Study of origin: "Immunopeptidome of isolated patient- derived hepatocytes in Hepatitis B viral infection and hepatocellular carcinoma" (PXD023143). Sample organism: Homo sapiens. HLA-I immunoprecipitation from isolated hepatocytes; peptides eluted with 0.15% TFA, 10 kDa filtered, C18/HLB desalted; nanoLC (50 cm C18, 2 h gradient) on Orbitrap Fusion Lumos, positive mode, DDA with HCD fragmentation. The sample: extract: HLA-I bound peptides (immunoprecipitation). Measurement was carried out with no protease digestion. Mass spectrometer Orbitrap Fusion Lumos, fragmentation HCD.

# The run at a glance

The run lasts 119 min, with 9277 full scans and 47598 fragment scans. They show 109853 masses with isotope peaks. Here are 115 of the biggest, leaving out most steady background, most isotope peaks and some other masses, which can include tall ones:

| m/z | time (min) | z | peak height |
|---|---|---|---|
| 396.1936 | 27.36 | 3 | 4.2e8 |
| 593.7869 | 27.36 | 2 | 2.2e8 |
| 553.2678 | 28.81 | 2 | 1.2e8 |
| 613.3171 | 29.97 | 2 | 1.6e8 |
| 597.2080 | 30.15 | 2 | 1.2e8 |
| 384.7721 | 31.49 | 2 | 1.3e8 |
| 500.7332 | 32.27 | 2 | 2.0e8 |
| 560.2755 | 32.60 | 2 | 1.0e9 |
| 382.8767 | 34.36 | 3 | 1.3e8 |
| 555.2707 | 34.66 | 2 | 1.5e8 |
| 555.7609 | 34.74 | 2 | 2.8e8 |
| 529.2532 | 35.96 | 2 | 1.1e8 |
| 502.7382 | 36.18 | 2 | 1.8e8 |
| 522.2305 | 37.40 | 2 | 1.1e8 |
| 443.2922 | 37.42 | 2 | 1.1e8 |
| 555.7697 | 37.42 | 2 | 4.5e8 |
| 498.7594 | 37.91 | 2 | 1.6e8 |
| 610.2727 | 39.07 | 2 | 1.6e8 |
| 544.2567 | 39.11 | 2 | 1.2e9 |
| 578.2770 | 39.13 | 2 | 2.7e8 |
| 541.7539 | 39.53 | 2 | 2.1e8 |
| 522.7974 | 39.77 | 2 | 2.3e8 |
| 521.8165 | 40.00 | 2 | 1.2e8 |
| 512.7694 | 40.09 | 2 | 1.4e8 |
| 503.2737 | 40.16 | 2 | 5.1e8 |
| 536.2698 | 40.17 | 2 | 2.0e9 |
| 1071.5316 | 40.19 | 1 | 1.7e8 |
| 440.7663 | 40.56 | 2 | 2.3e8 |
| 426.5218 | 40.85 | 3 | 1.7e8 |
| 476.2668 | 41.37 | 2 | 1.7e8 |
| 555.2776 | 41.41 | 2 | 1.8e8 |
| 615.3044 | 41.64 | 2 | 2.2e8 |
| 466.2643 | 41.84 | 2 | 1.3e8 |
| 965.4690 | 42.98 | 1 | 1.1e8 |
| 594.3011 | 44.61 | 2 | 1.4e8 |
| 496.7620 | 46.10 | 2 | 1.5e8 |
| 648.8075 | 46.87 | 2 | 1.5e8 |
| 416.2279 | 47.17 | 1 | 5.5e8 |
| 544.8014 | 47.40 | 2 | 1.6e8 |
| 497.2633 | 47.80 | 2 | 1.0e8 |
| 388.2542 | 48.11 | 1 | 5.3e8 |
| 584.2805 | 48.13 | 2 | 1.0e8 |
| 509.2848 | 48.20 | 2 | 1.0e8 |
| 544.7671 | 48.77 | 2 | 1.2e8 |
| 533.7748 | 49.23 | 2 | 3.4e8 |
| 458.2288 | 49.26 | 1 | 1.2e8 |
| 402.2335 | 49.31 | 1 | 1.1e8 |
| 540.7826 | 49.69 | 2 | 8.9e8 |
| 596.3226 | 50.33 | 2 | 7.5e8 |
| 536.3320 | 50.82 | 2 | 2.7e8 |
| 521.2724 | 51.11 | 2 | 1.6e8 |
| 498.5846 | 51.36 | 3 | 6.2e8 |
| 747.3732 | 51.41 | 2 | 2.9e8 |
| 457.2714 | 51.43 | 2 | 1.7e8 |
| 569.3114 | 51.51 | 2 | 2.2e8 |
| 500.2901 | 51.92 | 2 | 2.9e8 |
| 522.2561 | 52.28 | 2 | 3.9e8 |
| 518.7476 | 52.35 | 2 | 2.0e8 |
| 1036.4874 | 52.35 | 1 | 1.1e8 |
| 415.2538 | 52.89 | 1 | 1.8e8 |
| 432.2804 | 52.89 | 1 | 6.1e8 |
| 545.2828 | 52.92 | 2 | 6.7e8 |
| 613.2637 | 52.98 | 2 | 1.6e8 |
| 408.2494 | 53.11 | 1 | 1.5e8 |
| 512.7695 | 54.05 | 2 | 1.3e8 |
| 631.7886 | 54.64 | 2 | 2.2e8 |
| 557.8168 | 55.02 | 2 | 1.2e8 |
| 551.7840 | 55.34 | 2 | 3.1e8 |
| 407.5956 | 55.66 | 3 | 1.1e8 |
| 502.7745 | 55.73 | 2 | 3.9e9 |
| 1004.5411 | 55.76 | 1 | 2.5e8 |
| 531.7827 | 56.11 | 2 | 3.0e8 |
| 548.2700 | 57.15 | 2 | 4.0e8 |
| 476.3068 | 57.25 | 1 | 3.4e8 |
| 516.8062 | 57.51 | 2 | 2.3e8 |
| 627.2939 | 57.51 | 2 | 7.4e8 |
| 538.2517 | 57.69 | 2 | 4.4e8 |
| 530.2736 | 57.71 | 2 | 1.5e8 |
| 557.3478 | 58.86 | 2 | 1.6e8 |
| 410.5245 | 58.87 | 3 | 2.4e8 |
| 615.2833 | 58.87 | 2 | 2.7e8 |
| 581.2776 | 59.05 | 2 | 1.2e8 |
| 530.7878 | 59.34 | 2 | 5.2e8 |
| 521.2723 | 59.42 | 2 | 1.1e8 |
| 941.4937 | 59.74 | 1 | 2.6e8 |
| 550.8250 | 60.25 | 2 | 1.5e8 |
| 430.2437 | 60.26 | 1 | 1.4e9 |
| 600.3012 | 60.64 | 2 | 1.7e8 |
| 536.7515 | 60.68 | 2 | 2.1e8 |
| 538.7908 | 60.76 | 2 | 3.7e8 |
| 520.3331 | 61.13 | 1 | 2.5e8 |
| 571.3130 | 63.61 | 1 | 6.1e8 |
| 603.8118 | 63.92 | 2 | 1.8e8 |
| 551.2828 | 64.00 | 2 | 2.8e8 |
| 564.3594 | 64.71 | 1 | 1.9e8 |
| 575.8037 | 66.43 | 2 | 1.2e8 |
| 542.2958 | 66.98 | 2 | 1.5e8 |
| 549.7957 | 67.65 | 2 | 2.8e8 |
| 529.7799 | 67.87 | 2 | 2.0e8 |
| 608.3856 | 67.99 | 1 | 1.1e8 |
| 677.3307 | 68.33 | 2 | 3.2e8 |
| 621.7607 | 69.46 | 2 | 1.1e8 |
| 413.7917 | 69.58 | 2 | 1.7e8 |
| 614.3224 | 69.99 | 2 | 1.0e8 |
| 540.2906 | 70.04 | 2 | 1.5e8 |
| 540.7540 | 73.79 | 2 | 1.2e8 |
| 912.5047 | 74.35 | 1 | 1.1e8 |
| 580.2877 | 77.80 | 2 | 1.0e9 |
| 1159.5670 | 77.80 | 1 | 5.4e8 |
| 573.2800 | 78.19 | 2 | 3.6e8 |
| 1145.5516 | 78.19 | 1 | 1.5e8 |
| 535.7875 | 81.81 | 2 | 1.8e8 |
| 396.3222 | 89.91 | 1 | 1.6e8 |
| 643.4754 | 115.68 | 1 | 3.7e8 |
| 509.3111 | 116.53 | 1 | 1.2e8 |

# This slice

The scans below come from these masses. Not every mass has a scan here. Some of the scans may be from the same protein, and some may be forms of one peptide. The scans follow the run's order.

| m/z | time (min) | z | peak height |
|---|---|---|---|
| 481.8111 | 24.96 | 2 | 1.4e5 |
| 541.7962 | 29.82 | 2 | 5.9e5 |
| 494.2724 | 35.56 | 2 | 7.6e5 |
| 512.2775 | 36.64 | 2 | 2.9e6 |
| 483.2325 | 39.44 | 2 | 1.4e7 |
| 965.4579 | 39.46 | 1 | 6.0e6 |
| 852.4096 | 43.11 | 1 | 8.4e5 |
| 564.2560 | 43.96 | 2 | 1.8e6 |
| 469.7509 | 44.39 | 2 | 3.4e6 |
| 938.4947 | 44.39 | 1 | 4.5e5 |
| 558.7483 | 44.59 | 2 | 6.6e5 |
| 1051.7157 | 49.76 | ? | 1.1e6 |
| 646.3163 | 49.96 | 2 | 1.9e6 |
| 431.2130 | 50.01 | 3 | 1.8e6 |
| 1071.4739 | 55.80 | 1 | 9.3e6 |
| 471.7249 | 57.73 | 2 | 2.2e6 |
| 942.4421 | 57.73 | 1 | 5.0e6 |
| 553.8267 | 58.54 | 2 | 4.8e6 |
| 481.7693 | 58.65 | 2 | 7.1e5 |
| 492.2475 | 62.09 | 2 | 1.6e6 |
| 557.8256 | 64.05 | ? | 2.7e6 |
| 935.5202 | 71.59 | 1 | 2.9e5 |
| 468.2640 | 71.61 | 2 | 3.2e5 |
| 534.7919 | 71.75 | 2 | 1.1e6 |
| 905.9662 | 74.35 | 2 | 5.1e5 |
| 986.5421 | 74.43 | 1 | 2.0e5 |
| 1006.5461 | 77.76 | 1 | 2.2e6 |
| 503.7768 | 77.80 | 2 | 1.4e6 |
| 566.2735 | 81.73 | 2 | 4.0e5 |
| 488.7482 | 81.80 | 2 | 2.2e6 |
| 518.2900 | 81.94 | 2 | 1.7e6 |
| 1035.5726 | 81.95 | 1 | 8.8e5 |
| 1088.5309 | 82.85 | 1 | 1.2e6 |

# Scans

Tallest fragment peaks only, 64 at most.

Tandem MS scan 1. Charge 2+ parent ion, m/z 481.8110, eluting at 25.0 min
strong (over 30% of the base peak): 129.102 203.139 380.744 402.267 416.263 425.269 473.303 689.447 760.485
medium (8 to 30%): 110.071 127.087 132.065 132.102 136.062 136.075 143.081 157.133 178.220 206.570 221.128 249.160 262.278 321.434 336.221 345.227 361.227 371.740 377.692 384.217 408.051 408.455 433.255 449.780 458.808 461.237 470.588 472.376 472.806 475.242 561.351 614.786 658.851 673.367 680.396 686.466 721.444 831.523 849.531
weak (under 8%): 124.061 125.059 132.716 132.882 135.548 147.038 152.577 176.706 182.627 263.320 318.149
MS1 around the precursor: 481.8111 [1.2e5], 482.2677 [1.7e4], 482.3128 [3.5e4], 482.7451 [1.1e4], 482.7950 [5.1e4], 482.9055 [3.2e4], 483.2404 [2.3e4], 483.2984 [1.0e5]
Sequences that fit:
  YLRKKAAL [98%]
Marked peaks:
  132.102 y1
  203.139 y2
  402.267 y4
  686.466 y6
  433.255 b3
  561.351 b4
  689.447 b5
  345.227 b5++
  760.485 b6
  380.744 b6++
  831.523 b7
  416.263 b7++
  336.221 b5-H2O++
  371.740 b6-H2O++
  249.160 a2
  472.806 p-H2O++
  473.303 p-NH3++
  143.081 internal AA
  136.075 Y immonium

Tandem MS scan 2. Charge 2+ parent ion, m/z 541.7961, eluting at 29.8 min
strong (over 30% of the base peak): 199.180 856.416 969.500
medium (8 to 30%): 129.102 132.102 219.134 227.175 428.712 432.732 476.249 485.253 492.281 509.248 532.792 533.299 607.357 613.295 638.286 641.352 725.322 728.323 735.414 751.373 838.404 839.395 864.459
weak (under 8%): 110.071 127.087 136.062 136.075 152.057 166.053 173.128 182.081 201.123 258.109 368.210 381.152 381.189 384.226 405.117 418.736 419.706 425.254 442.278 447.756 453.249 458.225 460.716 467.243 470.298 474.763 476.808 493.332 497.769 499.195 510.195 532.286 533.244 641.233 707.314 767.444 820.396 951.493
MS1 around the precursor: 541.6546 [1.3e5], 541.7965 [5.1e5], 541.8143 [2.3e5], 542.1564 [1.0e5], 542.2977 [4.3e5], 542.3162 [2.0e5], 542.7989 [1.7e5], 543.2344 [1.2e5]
Sequences that fit:
  IIKDHQESL [99%]
Marked peaks:
  132.102 y1
  219.134 y2
  613.295 y5
  728.323 y6
  856.416 y7
  428.712 y7++
  969.500 y8
  485.253 y8++
  227.175 b2
  470.298 b4
  607.357 b5
  735.414 b6
  368.210 b6++
  864.459 b7
  432.732 b7++
  951.493 b8
  476.249 b8++
  201.123 y2-H2O
  458.225 y4-H2O
  838.404 y7-H2O
  839.395 y7-NH3
  419.706 y7-H2O++
  467.243 b8-H2O++
  199.180 a2
  532.792 p-H2O++
  258.109 internal QE
  381.152 internal DHQ
  381.189 internal KDH
  509.248 internal KDHQ
  510.195 internal DHQE
  110.071 H immonium

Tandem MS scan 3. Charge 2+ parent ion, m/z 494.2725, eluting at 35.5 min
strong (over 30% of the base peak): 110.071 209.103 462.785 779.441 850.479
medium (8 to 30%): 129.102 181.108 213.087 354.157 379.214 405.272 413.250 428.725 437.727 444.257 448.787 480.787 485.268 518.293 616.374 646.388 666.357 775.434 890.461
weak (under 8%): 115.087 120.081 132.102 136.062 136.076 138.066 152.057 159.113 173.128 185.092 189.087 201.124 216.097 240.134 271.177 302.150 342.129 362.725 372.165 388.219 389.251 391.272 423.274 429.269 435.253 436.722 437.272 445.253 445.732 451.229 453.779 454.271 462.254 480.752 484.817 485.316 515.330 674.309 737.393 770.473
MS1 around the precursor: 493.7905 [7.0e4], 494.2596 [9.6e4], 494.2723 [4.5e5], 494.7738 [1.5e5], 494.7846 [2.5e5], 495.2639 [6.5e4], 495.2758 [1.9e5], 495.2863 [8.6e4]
Sequences that fit:
  HAYTVQRL [99%]
Marked peaks:
  132.102 y1
  515.330 y4
  616.374 y5
  779.441 y6
  850.479 y7
  209.103 b2
  372.165 b3
  428.725 b7++
  271.177 y2-NH3
  354.157 b3-H2O
  181.108 a2
  485.268 p-H2O++
  173.128 internal TV-CO
  201.124 internal TV
  110.071 H immonium
  136.076 Y immonium

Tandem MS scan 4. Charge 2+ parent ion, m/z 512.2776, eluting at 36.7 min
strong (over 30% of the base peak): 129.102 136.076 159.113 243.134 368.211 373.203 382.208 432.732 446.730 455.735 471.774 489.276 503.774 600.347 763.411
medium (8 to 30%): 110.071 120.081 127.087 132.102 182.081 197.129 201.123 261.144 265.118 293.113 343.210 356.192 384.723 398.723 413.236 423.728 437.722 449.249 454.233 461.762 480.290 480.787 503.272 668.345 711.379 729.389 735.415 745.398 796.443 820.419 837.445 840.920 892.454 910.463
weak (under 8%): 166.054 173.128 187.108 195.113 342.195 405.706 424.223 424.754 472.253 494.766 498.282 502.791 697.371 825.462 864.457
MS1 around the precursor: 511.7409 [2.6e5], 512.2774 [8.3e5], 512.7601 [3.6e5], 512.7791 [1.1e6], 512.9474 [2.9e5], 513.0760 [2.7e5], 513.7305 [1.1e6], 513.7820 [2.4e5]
Sequences that fit:
  SVREKYEL [99%]
Marked peaks:
  132.102 y1
  261.144 y2
  837.445 y6
  187.108 b2
  343.210 b3
  472.253 b4
  600.347 b5
  763.411 b6
  382.208 b6++
  892.454 b7
  446.730 b7++
  243.134 y2-H2O
  820.419 y6-NH3
  745.398 b6-H2O
  373.203 b6-H2O++
  437.722 b7-H2O++
  159.113 a2
  735.415 a6
  864.457 a7
  503.272 p-H2O++
  265.118 internal YE-CO
  293.113 internal YE
  136.076 Y immonium

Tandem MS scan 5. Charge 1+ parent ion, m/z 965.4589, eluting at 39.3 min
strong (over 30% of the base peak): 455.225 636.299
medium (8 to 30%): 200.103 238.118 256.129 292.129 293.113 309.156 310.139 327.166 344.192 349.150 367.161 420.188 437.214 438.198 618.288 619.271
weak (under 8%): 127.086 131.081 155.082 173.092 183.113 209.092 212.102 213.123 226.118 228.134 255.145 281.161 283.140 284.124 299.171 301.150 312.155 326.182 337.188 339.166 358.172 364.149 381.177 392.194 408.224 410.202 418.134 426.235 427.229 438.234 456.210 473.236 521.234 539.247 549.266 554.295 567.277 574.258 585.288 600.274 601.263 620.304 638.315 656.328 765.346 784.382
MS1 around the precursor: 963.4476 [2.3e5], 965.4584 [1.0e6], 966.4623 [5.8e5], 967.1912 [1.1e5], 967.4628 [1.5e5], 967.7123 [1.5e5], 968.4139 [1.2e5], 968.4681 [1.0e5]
Sequences that fit:
  NIAELDQY [85%]
Marked peaks:
  310.139 y2
  228.134 b2
  299.171 b3
  656.328 b6
  784.382 b7
  292.129 y2-H2O
  410.202 b4-H2O
  638.315 b6-H2O

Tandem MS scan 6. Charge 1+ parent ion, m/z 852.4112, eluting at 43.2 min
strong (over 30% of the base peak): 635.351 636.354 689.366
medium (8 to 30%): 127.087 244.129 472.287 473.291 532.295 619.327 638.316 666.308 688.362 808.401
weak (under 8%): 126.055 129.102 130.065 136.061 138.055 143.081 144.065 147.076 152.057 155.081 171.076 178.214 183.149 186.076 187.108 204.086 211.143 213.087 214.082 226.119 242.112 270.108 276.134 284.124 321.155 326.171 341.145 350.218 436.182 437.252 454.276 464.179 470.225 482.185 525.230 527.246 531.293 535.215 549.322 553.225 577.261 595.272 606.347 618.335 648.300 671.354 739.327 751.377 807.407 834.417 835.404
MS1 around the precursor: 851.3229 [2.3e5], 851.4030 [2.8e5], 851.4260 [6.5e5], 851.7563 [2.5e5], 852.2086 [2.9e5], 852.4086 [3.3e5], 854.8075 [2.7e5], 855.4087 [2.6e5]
Sequences that fit:
  LPDGPDAPA [90%]
Marked peaks:
  187.108 y2
  470.225 y5
  527.246 y6
  739.327 y8
  211.143 b2
  326.171 b3
  595.272 b6
  666.308 b7
  577.261 b6-H2O
  648.300 b7-H2O
  183.149 a2
  638.316 a7

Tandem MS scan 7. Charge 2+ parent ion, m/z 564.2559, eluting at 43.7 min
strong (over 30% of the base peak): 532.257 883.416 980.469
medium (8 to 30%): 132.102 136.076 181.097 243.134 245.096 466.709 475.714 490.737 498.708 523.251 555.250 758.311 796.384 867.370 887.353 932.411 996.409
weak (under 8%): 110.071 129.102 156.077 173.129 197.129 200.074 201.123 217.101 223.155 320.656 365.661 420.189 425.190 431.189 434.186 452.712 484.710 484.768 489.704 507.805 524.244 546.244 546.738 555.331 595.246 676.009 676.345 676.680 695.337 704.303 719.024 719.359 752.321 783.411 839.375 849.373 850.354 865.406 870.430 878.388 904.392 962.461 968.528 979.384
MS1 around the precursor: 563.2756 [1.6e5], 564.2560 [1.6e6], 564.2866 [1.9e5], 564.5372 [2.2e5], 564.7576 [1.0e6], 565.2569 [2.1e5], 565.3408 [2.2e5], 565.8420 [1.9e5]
Sequences that fit:
  M[Oxidation]PSTRDYEI [99%]
Marked peaks:
  132.102 y1
  695.337 y5
  796.384 y6
  883.416 y7
  980.469 y8
  490.737 y8++
  245.096 b2
  704.303 b6
  867.370 b7
  434.186 b7++
  996.409 b8
  498.708 b8++
  243.134 y2-H2O
  865.406 y7-H2O
  962.461 y8-H2O
  181.097 b2-CH4SO
  932.411 b8-CH4SO
  979.384 b8-NH3
  489.704 b8-H2O++
  217.101 a2
  839.375 a7
  532.257 p-CH4SO++
  555.250 p-H2O++
  136.076 Y immonium

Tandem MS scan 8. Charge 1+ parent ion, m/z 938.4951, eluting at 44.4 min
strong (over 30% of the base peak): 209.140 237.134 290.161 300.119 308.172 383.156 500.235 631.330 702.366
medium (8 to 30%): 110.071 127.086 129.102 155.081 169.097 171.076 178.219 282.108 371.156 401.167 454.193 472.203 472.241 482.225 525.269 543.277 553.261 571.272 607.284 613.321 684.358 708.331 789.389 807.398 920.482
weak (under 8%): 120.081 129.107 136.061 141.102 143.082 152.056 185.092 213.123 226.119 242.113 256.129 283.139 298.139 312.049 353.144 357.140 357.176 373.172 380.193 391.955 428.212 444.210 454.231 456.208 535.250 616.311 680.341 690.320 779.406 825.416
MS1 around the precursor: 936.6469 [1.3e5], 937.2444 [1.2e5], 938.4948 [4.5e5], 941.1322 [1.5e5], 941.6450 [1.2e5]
Sequences that fit:
  HVAPSDTVL [99%]
Marked peaks:
  631.330 y6
  702.366 y7
  237.134 b2
  308.172 b3
  607.284 b6
  708.331 b7
  807.398 b8
  613.321 y6-H2O
  684.358 y7-H2O
  690.320 b7-H2O
  789.389 b8-H2O
  209.140 a2
  680.341 a7
  779.406 a8
  920.482 p-H2O
  256.129 internal APS
  282.108 internal PSD-H2O
  300.119 internal PSD
  371.156 internal APSD
  401.167 internal PSDT
  500.235 internal PSDTV
  110.071 H immonium

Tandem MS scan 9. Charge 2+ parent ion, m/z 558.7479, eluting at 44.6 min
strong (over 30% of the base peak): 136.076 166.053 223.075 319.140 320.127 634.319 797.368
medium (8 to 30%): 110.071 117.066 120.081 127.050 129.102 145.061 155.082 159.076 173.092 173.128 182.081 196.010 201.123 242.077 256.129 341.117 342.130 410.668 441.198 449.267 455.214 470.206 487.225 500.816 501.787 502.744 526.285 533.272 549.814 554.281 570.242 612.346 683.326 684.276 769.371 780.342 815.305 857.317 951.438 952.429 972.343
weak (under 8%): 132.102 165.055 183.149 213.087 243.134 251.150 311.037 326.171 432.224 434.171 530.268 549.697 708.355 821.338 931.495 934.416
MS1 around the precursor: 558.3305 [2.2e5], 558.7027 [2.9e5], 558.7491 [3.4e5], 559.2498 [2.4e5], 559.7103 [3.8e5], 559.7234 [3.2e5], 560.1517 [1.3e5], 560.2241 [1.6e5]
Sequences that fit:
  LPDEVENPGM[Oxidation] [99%]
Marked peaks:
  166.053 y1
  223.075 y2
  320.127 y3
  434.171 y4
  326.171 b3
  455.214 b4
  554.281 b5
  683.326 b6
  797.368 b7
  951.438 b9
  159.076 y2-CH4SO
  256.129 y3-CH4SO
  780.342 b7-NH3
  934.416 b9-NH3
  183.149 a2
  526.285 a5
  769.371 a7
  342.130 internal PDE
  441.198 internal PDEV
  570.242 internal PDEVE

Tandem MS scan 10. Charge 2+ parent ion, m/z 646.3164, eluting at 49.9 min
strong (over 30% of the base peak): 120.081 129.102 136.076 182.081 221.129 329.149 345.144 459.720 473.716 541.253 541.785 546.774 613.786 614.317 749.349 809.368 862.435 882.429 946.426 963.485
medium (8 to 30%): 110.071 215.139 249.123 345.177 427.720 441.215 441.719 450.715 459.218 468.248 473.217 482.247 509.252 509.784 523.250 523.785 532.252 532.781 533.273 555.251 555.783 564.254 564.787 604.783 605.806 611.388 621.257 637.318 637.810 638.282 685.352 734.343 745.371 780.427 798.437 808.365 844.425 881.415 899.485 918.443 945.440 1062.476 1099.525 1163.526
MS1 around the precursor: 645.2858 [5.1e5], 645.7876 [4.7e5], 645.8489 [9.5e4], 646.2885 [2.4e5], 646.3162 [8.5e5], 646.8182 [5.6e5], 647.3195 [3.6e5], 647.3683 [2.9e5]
Sequences that fit:
  KTDM[Oxidation]EKLTFY [99%]
Marked peaks:
  182.081 y1
  329.149 y2
  1062.476 y8
  1163.526 y9
  345.177 b3
  621.257 b5
  749.349 b6
  862.435 b7
  963.485 b8
  482.247 b8++
  555.783 b9++
  1099.525 y9-CH4SO
  685.352 b6-CH4SO
  798.437 b7-CH4SO
  844.425 b7-H2O
  899.485 b8-CH4SO
  546.774 b9-H2O++
  614.317 p-CH4SO++
  637.318 p-H2O++
  637.810 p-NH3++
  120.081 F immonium
  136.076 Y immonium

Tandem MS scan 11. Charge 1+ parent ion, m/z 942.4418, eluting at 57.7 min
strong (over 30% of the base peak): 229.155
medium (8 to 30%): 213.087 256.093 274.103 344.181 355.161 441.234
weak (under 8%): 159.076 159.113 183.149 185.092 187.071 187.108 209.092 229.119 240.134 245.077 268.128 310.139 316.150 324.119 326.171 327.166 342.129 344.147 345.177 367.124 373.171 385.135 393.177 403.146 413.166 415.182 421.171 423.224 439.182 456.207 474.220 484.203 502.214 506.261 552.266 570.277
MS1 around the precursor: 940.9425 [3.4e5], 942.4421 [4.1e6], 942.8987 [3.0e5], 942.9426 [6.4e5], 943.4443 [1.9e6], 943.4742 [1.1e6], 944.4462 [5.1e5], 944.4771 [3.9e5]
Sequences that fit:
  DASVEPDPL [99%]
Marked peaks:
  229.155 y2
  344.181 y3
  441.234 y4
  570.277 y5
  187.071 b2
  274.103 b3
  373.171 b4
  502.214 b5
  326.171 y3-H2O
  423.224 y4-H2O
  552.266 y5-H2O
  355.161 b4-H2O
  484.203 b5-H2O
  159.076 a2
  345.177 a4
  474.220 a5
  159.113 internal SV-CO
  185.092 internal PD-CO
  187.108 internal SV
  213.087 internal PD
  229.119 internal VE
  310.139 internal PDP
  316.150 internal SVE
  324.119 internal EPD-H2O
  342.129 internal EPD
  439.182 internal EPDP

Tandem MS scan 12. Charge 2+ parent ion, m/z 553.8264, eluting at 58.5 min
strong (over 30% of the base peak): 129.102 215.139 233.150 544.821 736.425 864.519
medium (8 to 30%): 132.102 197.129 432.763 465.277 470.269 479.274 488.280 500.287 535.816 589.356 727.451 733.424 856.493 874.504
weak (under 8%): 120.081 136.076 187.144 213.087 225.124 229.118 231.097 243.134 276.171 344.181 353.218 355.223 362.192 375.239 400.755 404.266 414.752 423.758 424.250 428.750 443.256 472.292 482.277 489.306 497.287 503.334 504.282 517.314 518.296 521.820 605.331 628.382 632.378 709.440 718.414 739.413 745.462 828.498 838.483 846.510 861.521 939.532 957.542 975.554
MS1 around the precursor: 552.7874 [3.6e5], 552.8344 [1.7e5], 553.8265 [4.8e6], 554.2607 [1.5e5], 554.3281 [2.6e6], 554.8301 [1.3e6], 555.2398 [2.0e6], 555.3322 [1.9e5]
Sequences that fit:
  EIKFKVETL [99%]
Marked peaks:
  132.102 y1
  233.150 y2
  362.192 y3
  589.356 y5
  736.425 y6
  864.519 y7
  432.763 y7++
  489.306 y8++
  243.134 b2
  518.296 b4
  745.462 b6
  874.504 b7
  975.554 b8
  488.280 b8++
  344.181 y3-H2O
  718.414 y6-H2O
  846.510 y7-H2O
  423.758 y7-H2O++
  424.250 y7-NH3++
  225.124 b2-H2O
  353.218 b3-H2O
  500.287 b4-H2O
  628.382 b5-H2O
  727.451 b6-H2O
  856.493 b7-H2O
  428.750 b7-H2O++
  957.542 b8-H2O
  479.274 b8-H2O++
  215.139 a2
  544.821 p-H2O++
  213.087 internal ET-H2O
  229.118 internal VE
  231.097 internal ET
  276.171 internal KF
  375.239 internal FKV
  404.266 internal KFK
  503.334 internal KFKV
  504.282 internal FKVE
  120.081 F immonium

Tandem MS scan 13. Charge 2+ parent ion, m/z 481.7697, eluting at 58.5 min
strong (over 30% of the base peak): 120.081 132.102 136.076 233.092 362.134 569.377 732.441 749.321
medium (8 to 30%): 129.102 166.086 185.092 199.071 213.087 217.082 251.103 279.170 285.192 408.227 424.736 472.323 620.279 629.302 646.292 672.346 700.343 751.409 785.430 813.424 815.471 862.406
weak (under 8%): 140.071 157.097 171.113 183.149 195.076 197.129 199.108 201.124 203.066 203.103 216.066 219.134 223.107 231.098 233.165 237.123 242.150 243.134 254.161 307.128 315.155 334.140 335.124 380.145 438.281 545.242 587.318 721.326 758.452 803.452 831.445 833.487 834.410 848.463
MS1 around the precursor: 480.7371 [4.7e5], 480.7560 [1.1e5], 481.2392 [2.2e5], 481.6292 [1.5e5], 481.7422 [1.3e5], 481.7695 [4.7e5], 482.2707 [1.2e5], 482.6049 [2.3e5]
Sequences that fit:
  ETYPRALL [99%]
Marked peaks:
  132.102 y1
  472.323 y4
  569.377 y5
  285.192 y5++
  732.441 y6
  833.487 y7
  231.098 b2
  815.471 y7-H2O
  213.087 b2-H2O
  629.302 b5-H2O
  315.155 b5-H2O++
  700.343 b6-H2O
  813.424 b7-H2O
  203.103 a2
  254.161 internal PR
  438.281 internal PRAL
  136.076 Y immonium

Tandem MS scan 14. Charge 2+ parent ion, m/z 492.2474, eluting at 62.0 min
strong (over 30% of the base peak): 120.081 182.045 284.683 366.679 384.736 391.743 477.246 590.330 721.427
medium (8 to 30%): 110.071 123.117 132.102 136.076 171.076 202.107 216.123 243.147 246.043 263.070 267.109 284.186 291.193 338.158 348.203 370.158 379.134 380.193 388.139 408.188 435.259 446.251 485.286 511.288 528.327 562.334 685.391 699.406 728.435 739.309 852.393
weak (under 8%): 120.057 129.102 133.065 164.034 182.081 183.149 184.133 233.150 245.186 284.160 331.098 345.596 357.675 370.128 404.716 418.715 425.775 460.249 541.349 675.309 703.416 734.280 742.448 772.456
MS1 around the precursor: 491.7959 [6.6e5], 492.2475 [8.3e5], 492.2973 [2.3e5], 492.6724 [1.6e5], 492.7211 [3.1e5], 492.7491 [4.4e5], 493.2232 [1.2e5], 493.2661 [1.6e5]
Sequences that fit:
  DM[Oxidation]PIHELL [95%]
Marked peaks:
  132.102 y1
  245.186 y2
  511.288 y4
  721.427 y6
  263.070 b2
  739.309 b6
  370.158 b6++
  852.393 b7
  703.416 y6-H2O
  675.309 b6-CH4SO
  460.249 p-CH4SO++
  110.071 H immonium

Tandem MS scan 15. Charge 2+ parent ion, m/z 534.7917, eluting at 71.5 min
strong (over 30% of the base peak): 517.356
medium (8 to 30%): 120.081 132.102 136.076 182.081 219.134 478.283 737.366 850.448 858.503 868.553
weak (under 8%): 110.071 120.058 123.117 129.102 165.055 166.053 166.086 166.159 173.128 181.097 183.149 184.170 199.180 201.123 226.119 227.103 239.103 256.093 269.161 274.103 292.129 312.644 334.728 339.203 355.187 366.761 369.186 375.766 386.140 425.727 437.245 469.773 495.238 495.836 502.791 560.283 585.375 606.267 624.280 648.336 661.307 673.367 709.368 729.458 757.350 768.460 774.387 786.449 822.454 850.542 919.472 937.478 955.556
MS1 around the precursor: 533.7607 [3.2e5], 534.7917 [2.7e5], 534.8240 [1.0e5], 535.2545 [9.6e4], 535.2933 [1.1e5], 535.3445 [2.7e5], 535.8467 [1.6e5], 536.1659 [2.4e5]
Sequences that fit:
  M[Oxidation]PIHELLSL [99%]
Marked peaks:
  132.102 y1
  219.134 y2
  495.238 b4
  624.280 b5
  312.644 b5++
  737.366 b6
  369.186 b6++
  850.448 b7
  425.727 b7++
  937.478 b8
  201.123 y2-H2O
  181.097 b2-CH4SO
  560.283 b5-CH4SO
  606.267 b5-H2O
  673.367 b6-CH4SO
  786.449 b7-CH4SO
  919.472 b8-H2O
  709.368 a6
  822.454 a7
  502.791 p-CH4SO++
  110.071 H immonium

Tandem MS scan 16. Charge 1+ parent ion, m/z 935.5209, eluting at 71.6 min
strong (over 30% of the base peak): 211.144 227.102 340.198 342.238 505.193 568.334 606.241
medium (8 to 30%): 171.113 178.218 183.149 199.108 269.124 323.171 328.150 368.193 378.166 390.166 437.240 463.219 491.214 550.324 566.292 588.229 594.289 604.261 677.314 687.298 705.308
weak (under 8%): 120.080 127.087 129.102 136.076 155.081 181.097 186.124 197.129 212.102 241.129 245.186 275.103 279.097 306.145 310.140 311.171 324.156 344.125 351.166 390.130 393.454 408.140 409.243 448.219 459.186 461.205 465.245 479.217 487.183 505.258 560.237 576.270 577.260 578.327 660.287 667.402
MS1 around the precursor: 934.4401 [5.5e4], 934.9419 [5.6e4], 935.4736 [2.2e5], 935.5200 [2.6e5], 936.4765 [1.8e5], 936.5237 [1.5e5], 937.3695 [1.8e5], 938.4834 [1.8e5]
Sequences that fit:
  GPNVPEPIL [99%]
Marked peaks:
  245.186 y2
  342.238 y3
  568.334 y5
  667.402 y6
  155.081 b2
  269.124 b3
  368.193 b4
  465.245 b5
  594.289 b6
  550.324 y5-H2O
  351.166 b4-NH3
  448.219 b5-NH3
  577.260 b6-NH3
  127.087 a2
  241.129 a3
  340.198 a4
  566.292 a6
  306.145 internal PEP-H2O
  311.171 internal PNV
  324.156 internal PEP
  437.240 internal PEPI

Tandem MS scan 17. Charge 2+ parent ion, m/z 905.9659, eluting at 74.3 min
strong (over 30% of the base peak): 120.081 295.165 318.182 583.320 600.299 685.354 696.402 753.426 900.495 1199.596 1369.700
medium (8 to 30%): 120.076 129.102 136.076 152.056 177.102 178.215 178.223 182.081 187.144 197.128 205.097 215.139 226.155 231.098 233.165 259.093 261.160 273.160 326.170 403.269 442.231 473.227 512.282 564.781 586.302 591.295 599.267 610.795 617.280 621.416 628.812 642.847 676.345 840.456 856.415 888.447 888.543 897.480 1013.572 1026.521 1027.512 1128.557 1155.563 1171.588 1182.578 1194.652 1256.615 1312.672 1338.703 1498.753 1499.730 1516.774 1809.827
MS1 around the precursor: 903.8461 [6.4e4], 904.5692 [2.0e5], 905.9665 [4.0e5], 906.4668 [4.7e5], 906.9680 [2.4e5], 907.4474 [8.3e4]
Sequences that fit:
  LTEEGSPKGQTALGFLY [99%]
Marked peaks:
  182.081 y1
  295.165 y2
  442.231 y3
  1194.652 y11
  1338.703 y13
  215.139 b2
  473.227 b4
  617.280 b6
  1027.512 b10
  1128.557 b11
  564.781 b11++
  1199.596 b12
  600.299 b12++
  1312.672 b13
  1369.700 b14
  685.354 b14++
  1516.774 b15
  197.128 b2-H2O
  326.170 b3-H2O
  599.267 b6-H2O
  1182.578 b12-NH3
  591.295 b12-H2O++
  676.345 b14-H2O++
  1498.753 b15-H2O
  1499.730 b15-NH3
  187.144 a2
  1171.588 a12
  177.102 internal GF-CO
  205.097 internal GF
  226.155 internal PK
  231.098 internal TE
  233.165 internal FL-CO
  259.093 internal EE
  261.160 internal FL
  318.182 internal LGF
  512.282 internal PKGQT
  583.320 internal PKGQTA
  120.081 F immonium
  136.076 Y immonium

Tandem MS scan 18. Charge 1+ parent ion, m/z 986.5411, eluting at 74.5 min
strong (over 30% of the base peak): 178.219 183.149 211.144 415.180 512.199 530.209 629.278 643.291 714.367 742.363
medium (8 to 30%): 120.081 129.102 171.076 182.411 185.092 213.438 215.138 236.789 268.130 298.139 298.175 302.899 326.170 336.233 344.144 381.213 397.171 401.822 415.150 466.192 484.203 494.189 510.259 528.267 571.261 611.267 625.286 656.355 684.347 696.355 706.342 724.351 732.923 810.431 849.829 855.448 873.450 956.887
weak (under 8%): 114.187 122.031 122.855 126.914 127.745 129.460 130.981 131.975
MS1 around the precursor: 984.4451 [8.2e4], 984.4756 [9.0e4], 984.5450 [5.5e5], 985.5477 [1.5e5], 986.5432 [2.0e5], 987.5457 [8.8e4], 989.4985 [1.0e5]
Sequences that fit:
  LPSTEDVIL [80%]
  ELDGIDVLL [20%]
Another sequence also explains some of the peaks.
Marked peaks for the leading candidate:
  873.450 y8
  211.144 b2
  298.175 b3
  528.267 b5
  643.291 b6
  742.363 b7
  855.448 b8
  381.213 b4-H2O
  510.259 b5-H2O
  625.286 b6-H2O
  724.351 b7-H2O
  183.149 a2
  714.367 a7
  344.144 internal EDV
  415.180 internal PSTE
  530.209 internal PSTED
  629.278 internal PSTEDV

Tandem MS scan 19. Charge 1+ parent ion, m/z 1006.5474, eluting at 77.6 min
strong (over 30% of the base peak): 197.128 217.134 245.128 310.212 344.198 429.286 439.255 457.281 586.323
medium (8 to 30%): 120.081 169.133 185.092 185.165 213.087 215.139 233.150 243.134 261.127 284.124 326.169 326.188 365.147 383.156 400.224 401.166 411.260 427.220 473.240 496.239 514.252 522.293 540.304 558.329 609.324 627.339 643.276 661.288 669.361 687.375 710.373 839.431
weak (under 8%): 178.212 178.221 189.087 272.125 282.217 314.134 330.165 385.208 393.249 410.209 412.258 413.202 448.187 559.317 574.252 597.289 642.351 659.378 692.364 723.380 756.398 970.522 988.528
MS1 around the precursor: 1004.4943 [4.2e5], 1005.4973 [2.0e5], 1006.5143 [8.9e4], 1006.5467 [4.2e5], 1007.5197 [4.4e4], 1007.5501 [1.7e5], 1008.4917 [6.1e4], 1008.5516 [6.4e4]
Sequences that fit:
  FPVIETSTL [99%]
Marked peaks:
  233.150 y2
  245.128 b2
  344.198 b3
  457.281 b4
  586.323 b5
  687.375 b6
  215.139 y2-H2O
  669.361 b6-H2O
  756.398 b7-H2O
  217.134 a2
  429.286 a4
  558.329 a5
  659.378 a6
  988.528 p-H2O
  310.212 internal PVI
  439.255 internal PVIE
  540.304 internal PVIET
  627.339 internal PVIETS
  120.081 F immonium

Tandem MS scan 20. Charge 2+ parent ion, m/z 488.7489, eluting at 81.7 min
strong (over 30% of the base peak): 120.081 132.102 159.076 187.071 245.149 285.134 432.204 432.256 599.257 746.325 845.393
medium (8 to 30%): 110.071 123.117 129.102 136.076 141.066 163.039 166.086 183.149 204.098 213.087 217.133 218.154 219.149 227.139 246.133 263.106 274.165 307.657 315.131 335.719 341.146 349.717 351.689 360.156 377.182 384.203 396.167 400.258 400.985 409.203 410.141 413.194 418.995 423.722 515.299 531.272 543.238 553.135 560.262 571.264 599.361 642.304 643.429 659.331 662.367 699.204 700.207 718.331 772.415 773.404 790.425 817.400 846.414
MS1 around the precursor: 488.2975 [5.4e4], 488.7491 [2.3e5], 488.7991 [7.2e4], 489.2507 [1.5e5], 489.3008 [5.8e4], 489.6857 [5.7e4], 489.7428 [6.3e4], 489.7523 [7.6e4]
Sequences that fit:
  DAQFHFVL [99%]
Marked peaks:
  132.102 y1
  515.299 y4
  662.367 y5
  790.425 y6
  187.071 b2
  315.131 b3
  599.257 b5
  746.325 b6
  845.393 b7
  773.404 y6-NH3
  159.076 a2
  571.264 a5
  718.331 a6
  817.400 a7
  384.203 internal HFV
  413.194 internal QFH
  432.204 internal FHF
  531.272 internal FHFV
  560.262 internal QFHF
  110.071 H immonium
  120.081 F immonium

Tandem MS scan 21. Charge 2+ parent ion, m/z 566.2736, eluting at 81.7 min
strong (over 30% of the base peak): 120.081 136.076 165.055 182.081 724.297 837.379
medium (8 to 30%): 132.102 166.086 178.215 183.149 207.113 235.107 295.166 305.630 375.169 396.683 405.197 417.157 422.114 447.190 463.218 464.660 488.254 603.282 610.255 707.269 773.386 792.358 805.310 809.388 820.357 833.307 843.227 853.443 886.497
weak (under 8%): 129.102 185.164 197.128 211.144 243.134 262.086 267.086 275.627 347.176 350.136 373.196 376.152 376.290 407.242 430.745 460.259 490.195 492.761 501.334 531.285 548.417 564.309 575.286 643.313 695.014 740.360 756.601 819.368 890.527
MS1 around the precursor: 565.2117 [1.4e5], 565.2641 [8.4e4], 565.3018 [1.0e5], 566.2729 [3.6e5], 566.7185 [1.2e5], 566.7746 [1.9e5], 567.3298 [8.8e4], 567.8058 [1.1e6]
Sequences that fit:
  YADLM[Oxidation]NILY [99%]
Marked peaks:
  182.081 y1
  295.166 y2
  235.107 b2
  350.136 b3
  463.218 b4
  610.255 b5
  724.297 b6
  837.379 b7
  707.269 b6-NH3
  773.386 b7-CH4SO
  819.368 b7-H2O
  820.357 b7-NH3
  207.113 a2
  809.388 a7
  375.169 internal LM[Oxidation]N
  376.152 internal DLM[Oxidation]
  447.190 internal ADLM[Oxidation]
  488.254 internal LM[Oxidation]NI
  490.195 internal DLM[Oxidation]N
  136.076 Y immonium

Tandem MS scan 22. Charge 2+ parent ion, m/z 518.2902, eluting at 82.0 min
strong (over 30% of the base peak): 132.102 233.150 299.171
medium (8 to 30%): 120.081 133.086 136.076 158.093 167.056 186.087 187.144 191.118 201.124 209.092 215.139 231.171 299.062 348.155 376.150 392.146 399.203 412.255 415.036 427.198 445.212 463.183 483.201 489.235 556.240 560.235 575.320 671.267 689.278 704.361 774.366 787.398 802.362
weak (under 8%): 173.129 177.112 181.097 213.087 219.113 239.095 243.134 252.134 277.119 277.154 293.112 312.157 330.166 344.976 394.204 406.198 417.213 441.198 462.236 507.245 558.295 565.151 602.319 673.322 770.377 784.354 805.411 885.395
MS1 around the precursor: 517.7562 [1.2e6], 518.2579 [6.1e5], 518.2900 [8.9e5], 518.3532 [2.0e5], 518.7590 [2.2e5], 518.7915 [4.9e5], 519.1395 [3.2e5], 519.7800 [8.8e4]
Sequences that fit:
  NAILYETVL [99%]
Marked peaks:
  132.102 y1
  231.171 y2
  186.087 b2
  299.171 b3
  412.255 b4
  575.320 b5
  704.361 b6
  805.411 b7
  558.295 b5-NH3
  787.398 b7-H2O
  158.093 a2
  312.157 internal ETV-H2O
  330.166 internal ETV
  406.198 internal LYE
  507.245 internal LYET
  136.076 Y immonium

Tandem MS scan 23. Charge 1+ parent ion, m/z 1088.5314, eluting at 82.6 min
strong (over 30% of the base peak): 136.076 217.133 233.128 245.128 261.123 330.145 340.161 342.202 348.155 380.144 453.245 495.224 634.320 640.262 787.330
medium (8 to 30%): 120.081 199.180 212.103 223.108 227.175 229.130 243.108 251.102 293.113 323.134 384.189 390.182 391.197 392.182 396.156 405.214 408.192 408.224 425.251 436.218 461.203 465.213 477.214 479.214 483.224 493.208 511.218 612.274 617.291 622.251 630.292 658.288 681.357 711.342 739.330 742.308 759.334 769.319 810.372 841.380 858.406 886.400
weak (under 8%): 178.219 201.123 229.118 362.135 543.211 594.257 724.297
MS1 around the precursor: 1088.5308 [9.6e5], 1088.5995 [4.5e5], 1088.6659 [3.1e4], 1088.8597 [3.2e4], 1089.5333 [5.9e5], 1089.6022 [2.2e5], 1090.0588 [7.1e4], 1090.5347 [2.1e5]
Sequences that fit:
  FPYSYEVAL [99%]
Marked peaks:
  245.128 b2
  408.192 b3
  495.224 b4
  658.288 b5
  787.330 b6
  886.400 b7
  477.214 b4-H2O
  769.319 b6-H2O
  217.133 a2
  630.292 a5
  759.334 a6
  858.406 a7
  330.145 internal PYS-H2O
  348.155 internal PYS
  362.135 internal SYE-H2O
  380.144 internal SYE
  392.182 internal YEV
  479.214 internal SYEV
  511.218 internal PYSY
  543.211 internal YSYE
  640.262 internal PYSYE
  739.330 internal PYSYEV
  120.081 F immonium
  136.076 Y immonium

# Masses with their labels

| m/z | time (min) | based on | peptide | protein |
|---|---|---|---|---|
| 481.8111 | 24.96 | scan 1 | YLRKKAAL | AP1G1 |
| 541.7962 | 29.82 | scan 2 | IIKDHQESL | CYP2U1 |
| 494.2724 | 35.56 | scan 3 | HAYTVQRL | AP1G1 |
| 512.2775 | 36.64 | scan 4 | SVREKYEL | PTK2 |
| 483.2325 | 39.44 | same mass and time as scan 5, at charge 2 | NIAELDQY | - |
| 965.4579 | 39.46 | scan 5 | NIAELDQY | - |
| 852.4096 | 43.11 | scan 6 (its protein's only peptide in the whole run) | LPDGPDAPA | SNAP29 (rests on one peptide) |
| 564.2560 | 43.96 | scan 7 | M[Oxidation]PSTRDYEI | PTK2 |
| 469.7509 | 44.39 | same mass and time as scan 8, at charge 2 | HVAPSDTVL | CTR9 |
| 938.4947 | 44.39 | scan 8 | HVAPSDTVL | CTR9 |
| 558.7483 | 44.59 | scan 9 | LPDEVENPGM[Oxidation] | SEL1L |
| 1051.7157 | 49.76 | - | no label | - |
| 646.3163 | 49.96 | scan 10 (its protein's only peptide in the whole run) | KTDM[Oxidation]EKLTFY | EFR3A (rests on one peptide) |
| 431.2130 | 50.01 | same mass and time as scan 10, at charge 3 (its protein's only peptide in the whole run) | KTDM[Oxidation]EKLTFY | EFR3A (rests on one peptide) |
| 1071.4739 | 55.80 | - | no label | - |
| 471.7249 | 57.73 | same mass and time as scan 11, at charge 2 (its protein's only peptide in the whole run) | DASVEPDPL | NDUFB7 (rests on one peptide) |
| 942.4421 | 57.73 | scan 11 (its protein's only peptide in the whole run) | DASVEPDPL | NDUFB7 (rests on one peptide) |
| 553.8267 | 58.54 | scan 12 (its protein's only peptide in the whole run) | EIKFKVETL | STAP2 (rests on one peptide) |
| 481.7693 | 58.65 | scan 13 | ETYPRALL | SEL1L |
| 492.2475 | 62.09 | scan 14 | DM[Oxidation]PIHELL | MIER1 |
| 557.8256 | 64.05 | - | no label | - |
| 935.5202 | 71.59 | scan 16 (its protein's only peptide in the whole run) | GPNVPEPIL | VWA8 (rests on one peptide) |
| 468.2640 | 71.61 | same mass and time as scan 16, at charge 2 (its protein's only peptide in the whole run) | GPNVPEPIL | VWA8 (rests on one peptide) |
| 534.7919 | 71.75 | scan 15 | M[Oxidation]PIHELLSL | MIER1 |
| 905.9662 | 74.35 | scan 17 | LTEEGSPKGQTALGFLY | SEL1L |
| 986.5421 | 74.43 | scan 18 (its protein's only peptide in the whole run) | LPSTEDVIL (uncertain) | GIT1, if the peptide is right (rests on one peptide) |
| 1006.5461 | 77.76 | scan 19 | FPVIETSTL | GTPBP4 |
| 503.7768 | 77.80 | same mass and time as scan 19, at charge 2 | FPVIETSTL | GTPBP4 |
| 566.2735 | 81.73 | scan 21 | YADLM[Oxidation]NILY | GTPBP4 |
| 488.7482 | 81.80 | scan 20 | DAQFHFVL | CTR9 |
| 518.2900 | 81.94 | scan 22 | NAILYETVL | AP1G1 |
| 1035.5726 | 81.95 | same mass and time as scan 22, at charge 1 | NAILYETVL | AP1G1 |
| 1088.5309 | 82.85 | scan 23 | FPYSYEVAL | FNDC3B |

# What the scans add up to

- Scans 1, 3 and 22: 3 peptides of AP-1 complex subunit gamma-1 (AP1G1, O43747). These scans cover residues 152-159, 286-294 and 452-459 of its 822 residues.
- Scans 4 and 7: 2 peptides of Focal adhesion kinase 1 (PTK2, Q05397). These scans cover residues 106-113 and 409-417 of its 1052 residues.
- Scans 8 and 20: 2 peptides of RNA polymerase-associated protein CTR9 homolog (CTR9, Q6PD62). These scans cover residues 149-156 and 745-753 of its 1173 residues.
- Scans 9, 13 and 17: 3 peptides of Protein sel-1 homolog 1 (SEL1L, Q9UBV2). These scans cover residues 249-265, 342-351 and 609-616 of its 794 residues.
- Scans 14 and 15: 2 peptides of Mesoderm induction early response protein 1 (MIER1, Q8N108). These scans cover residues 63-72 of its 512 residues.
- Scans 19 and 21: 2 peptides of GTP-binding protein 4 (GTPBP4, Q9BZE4). These scans cover residues 79-87 and 315-323 of its 634 residues.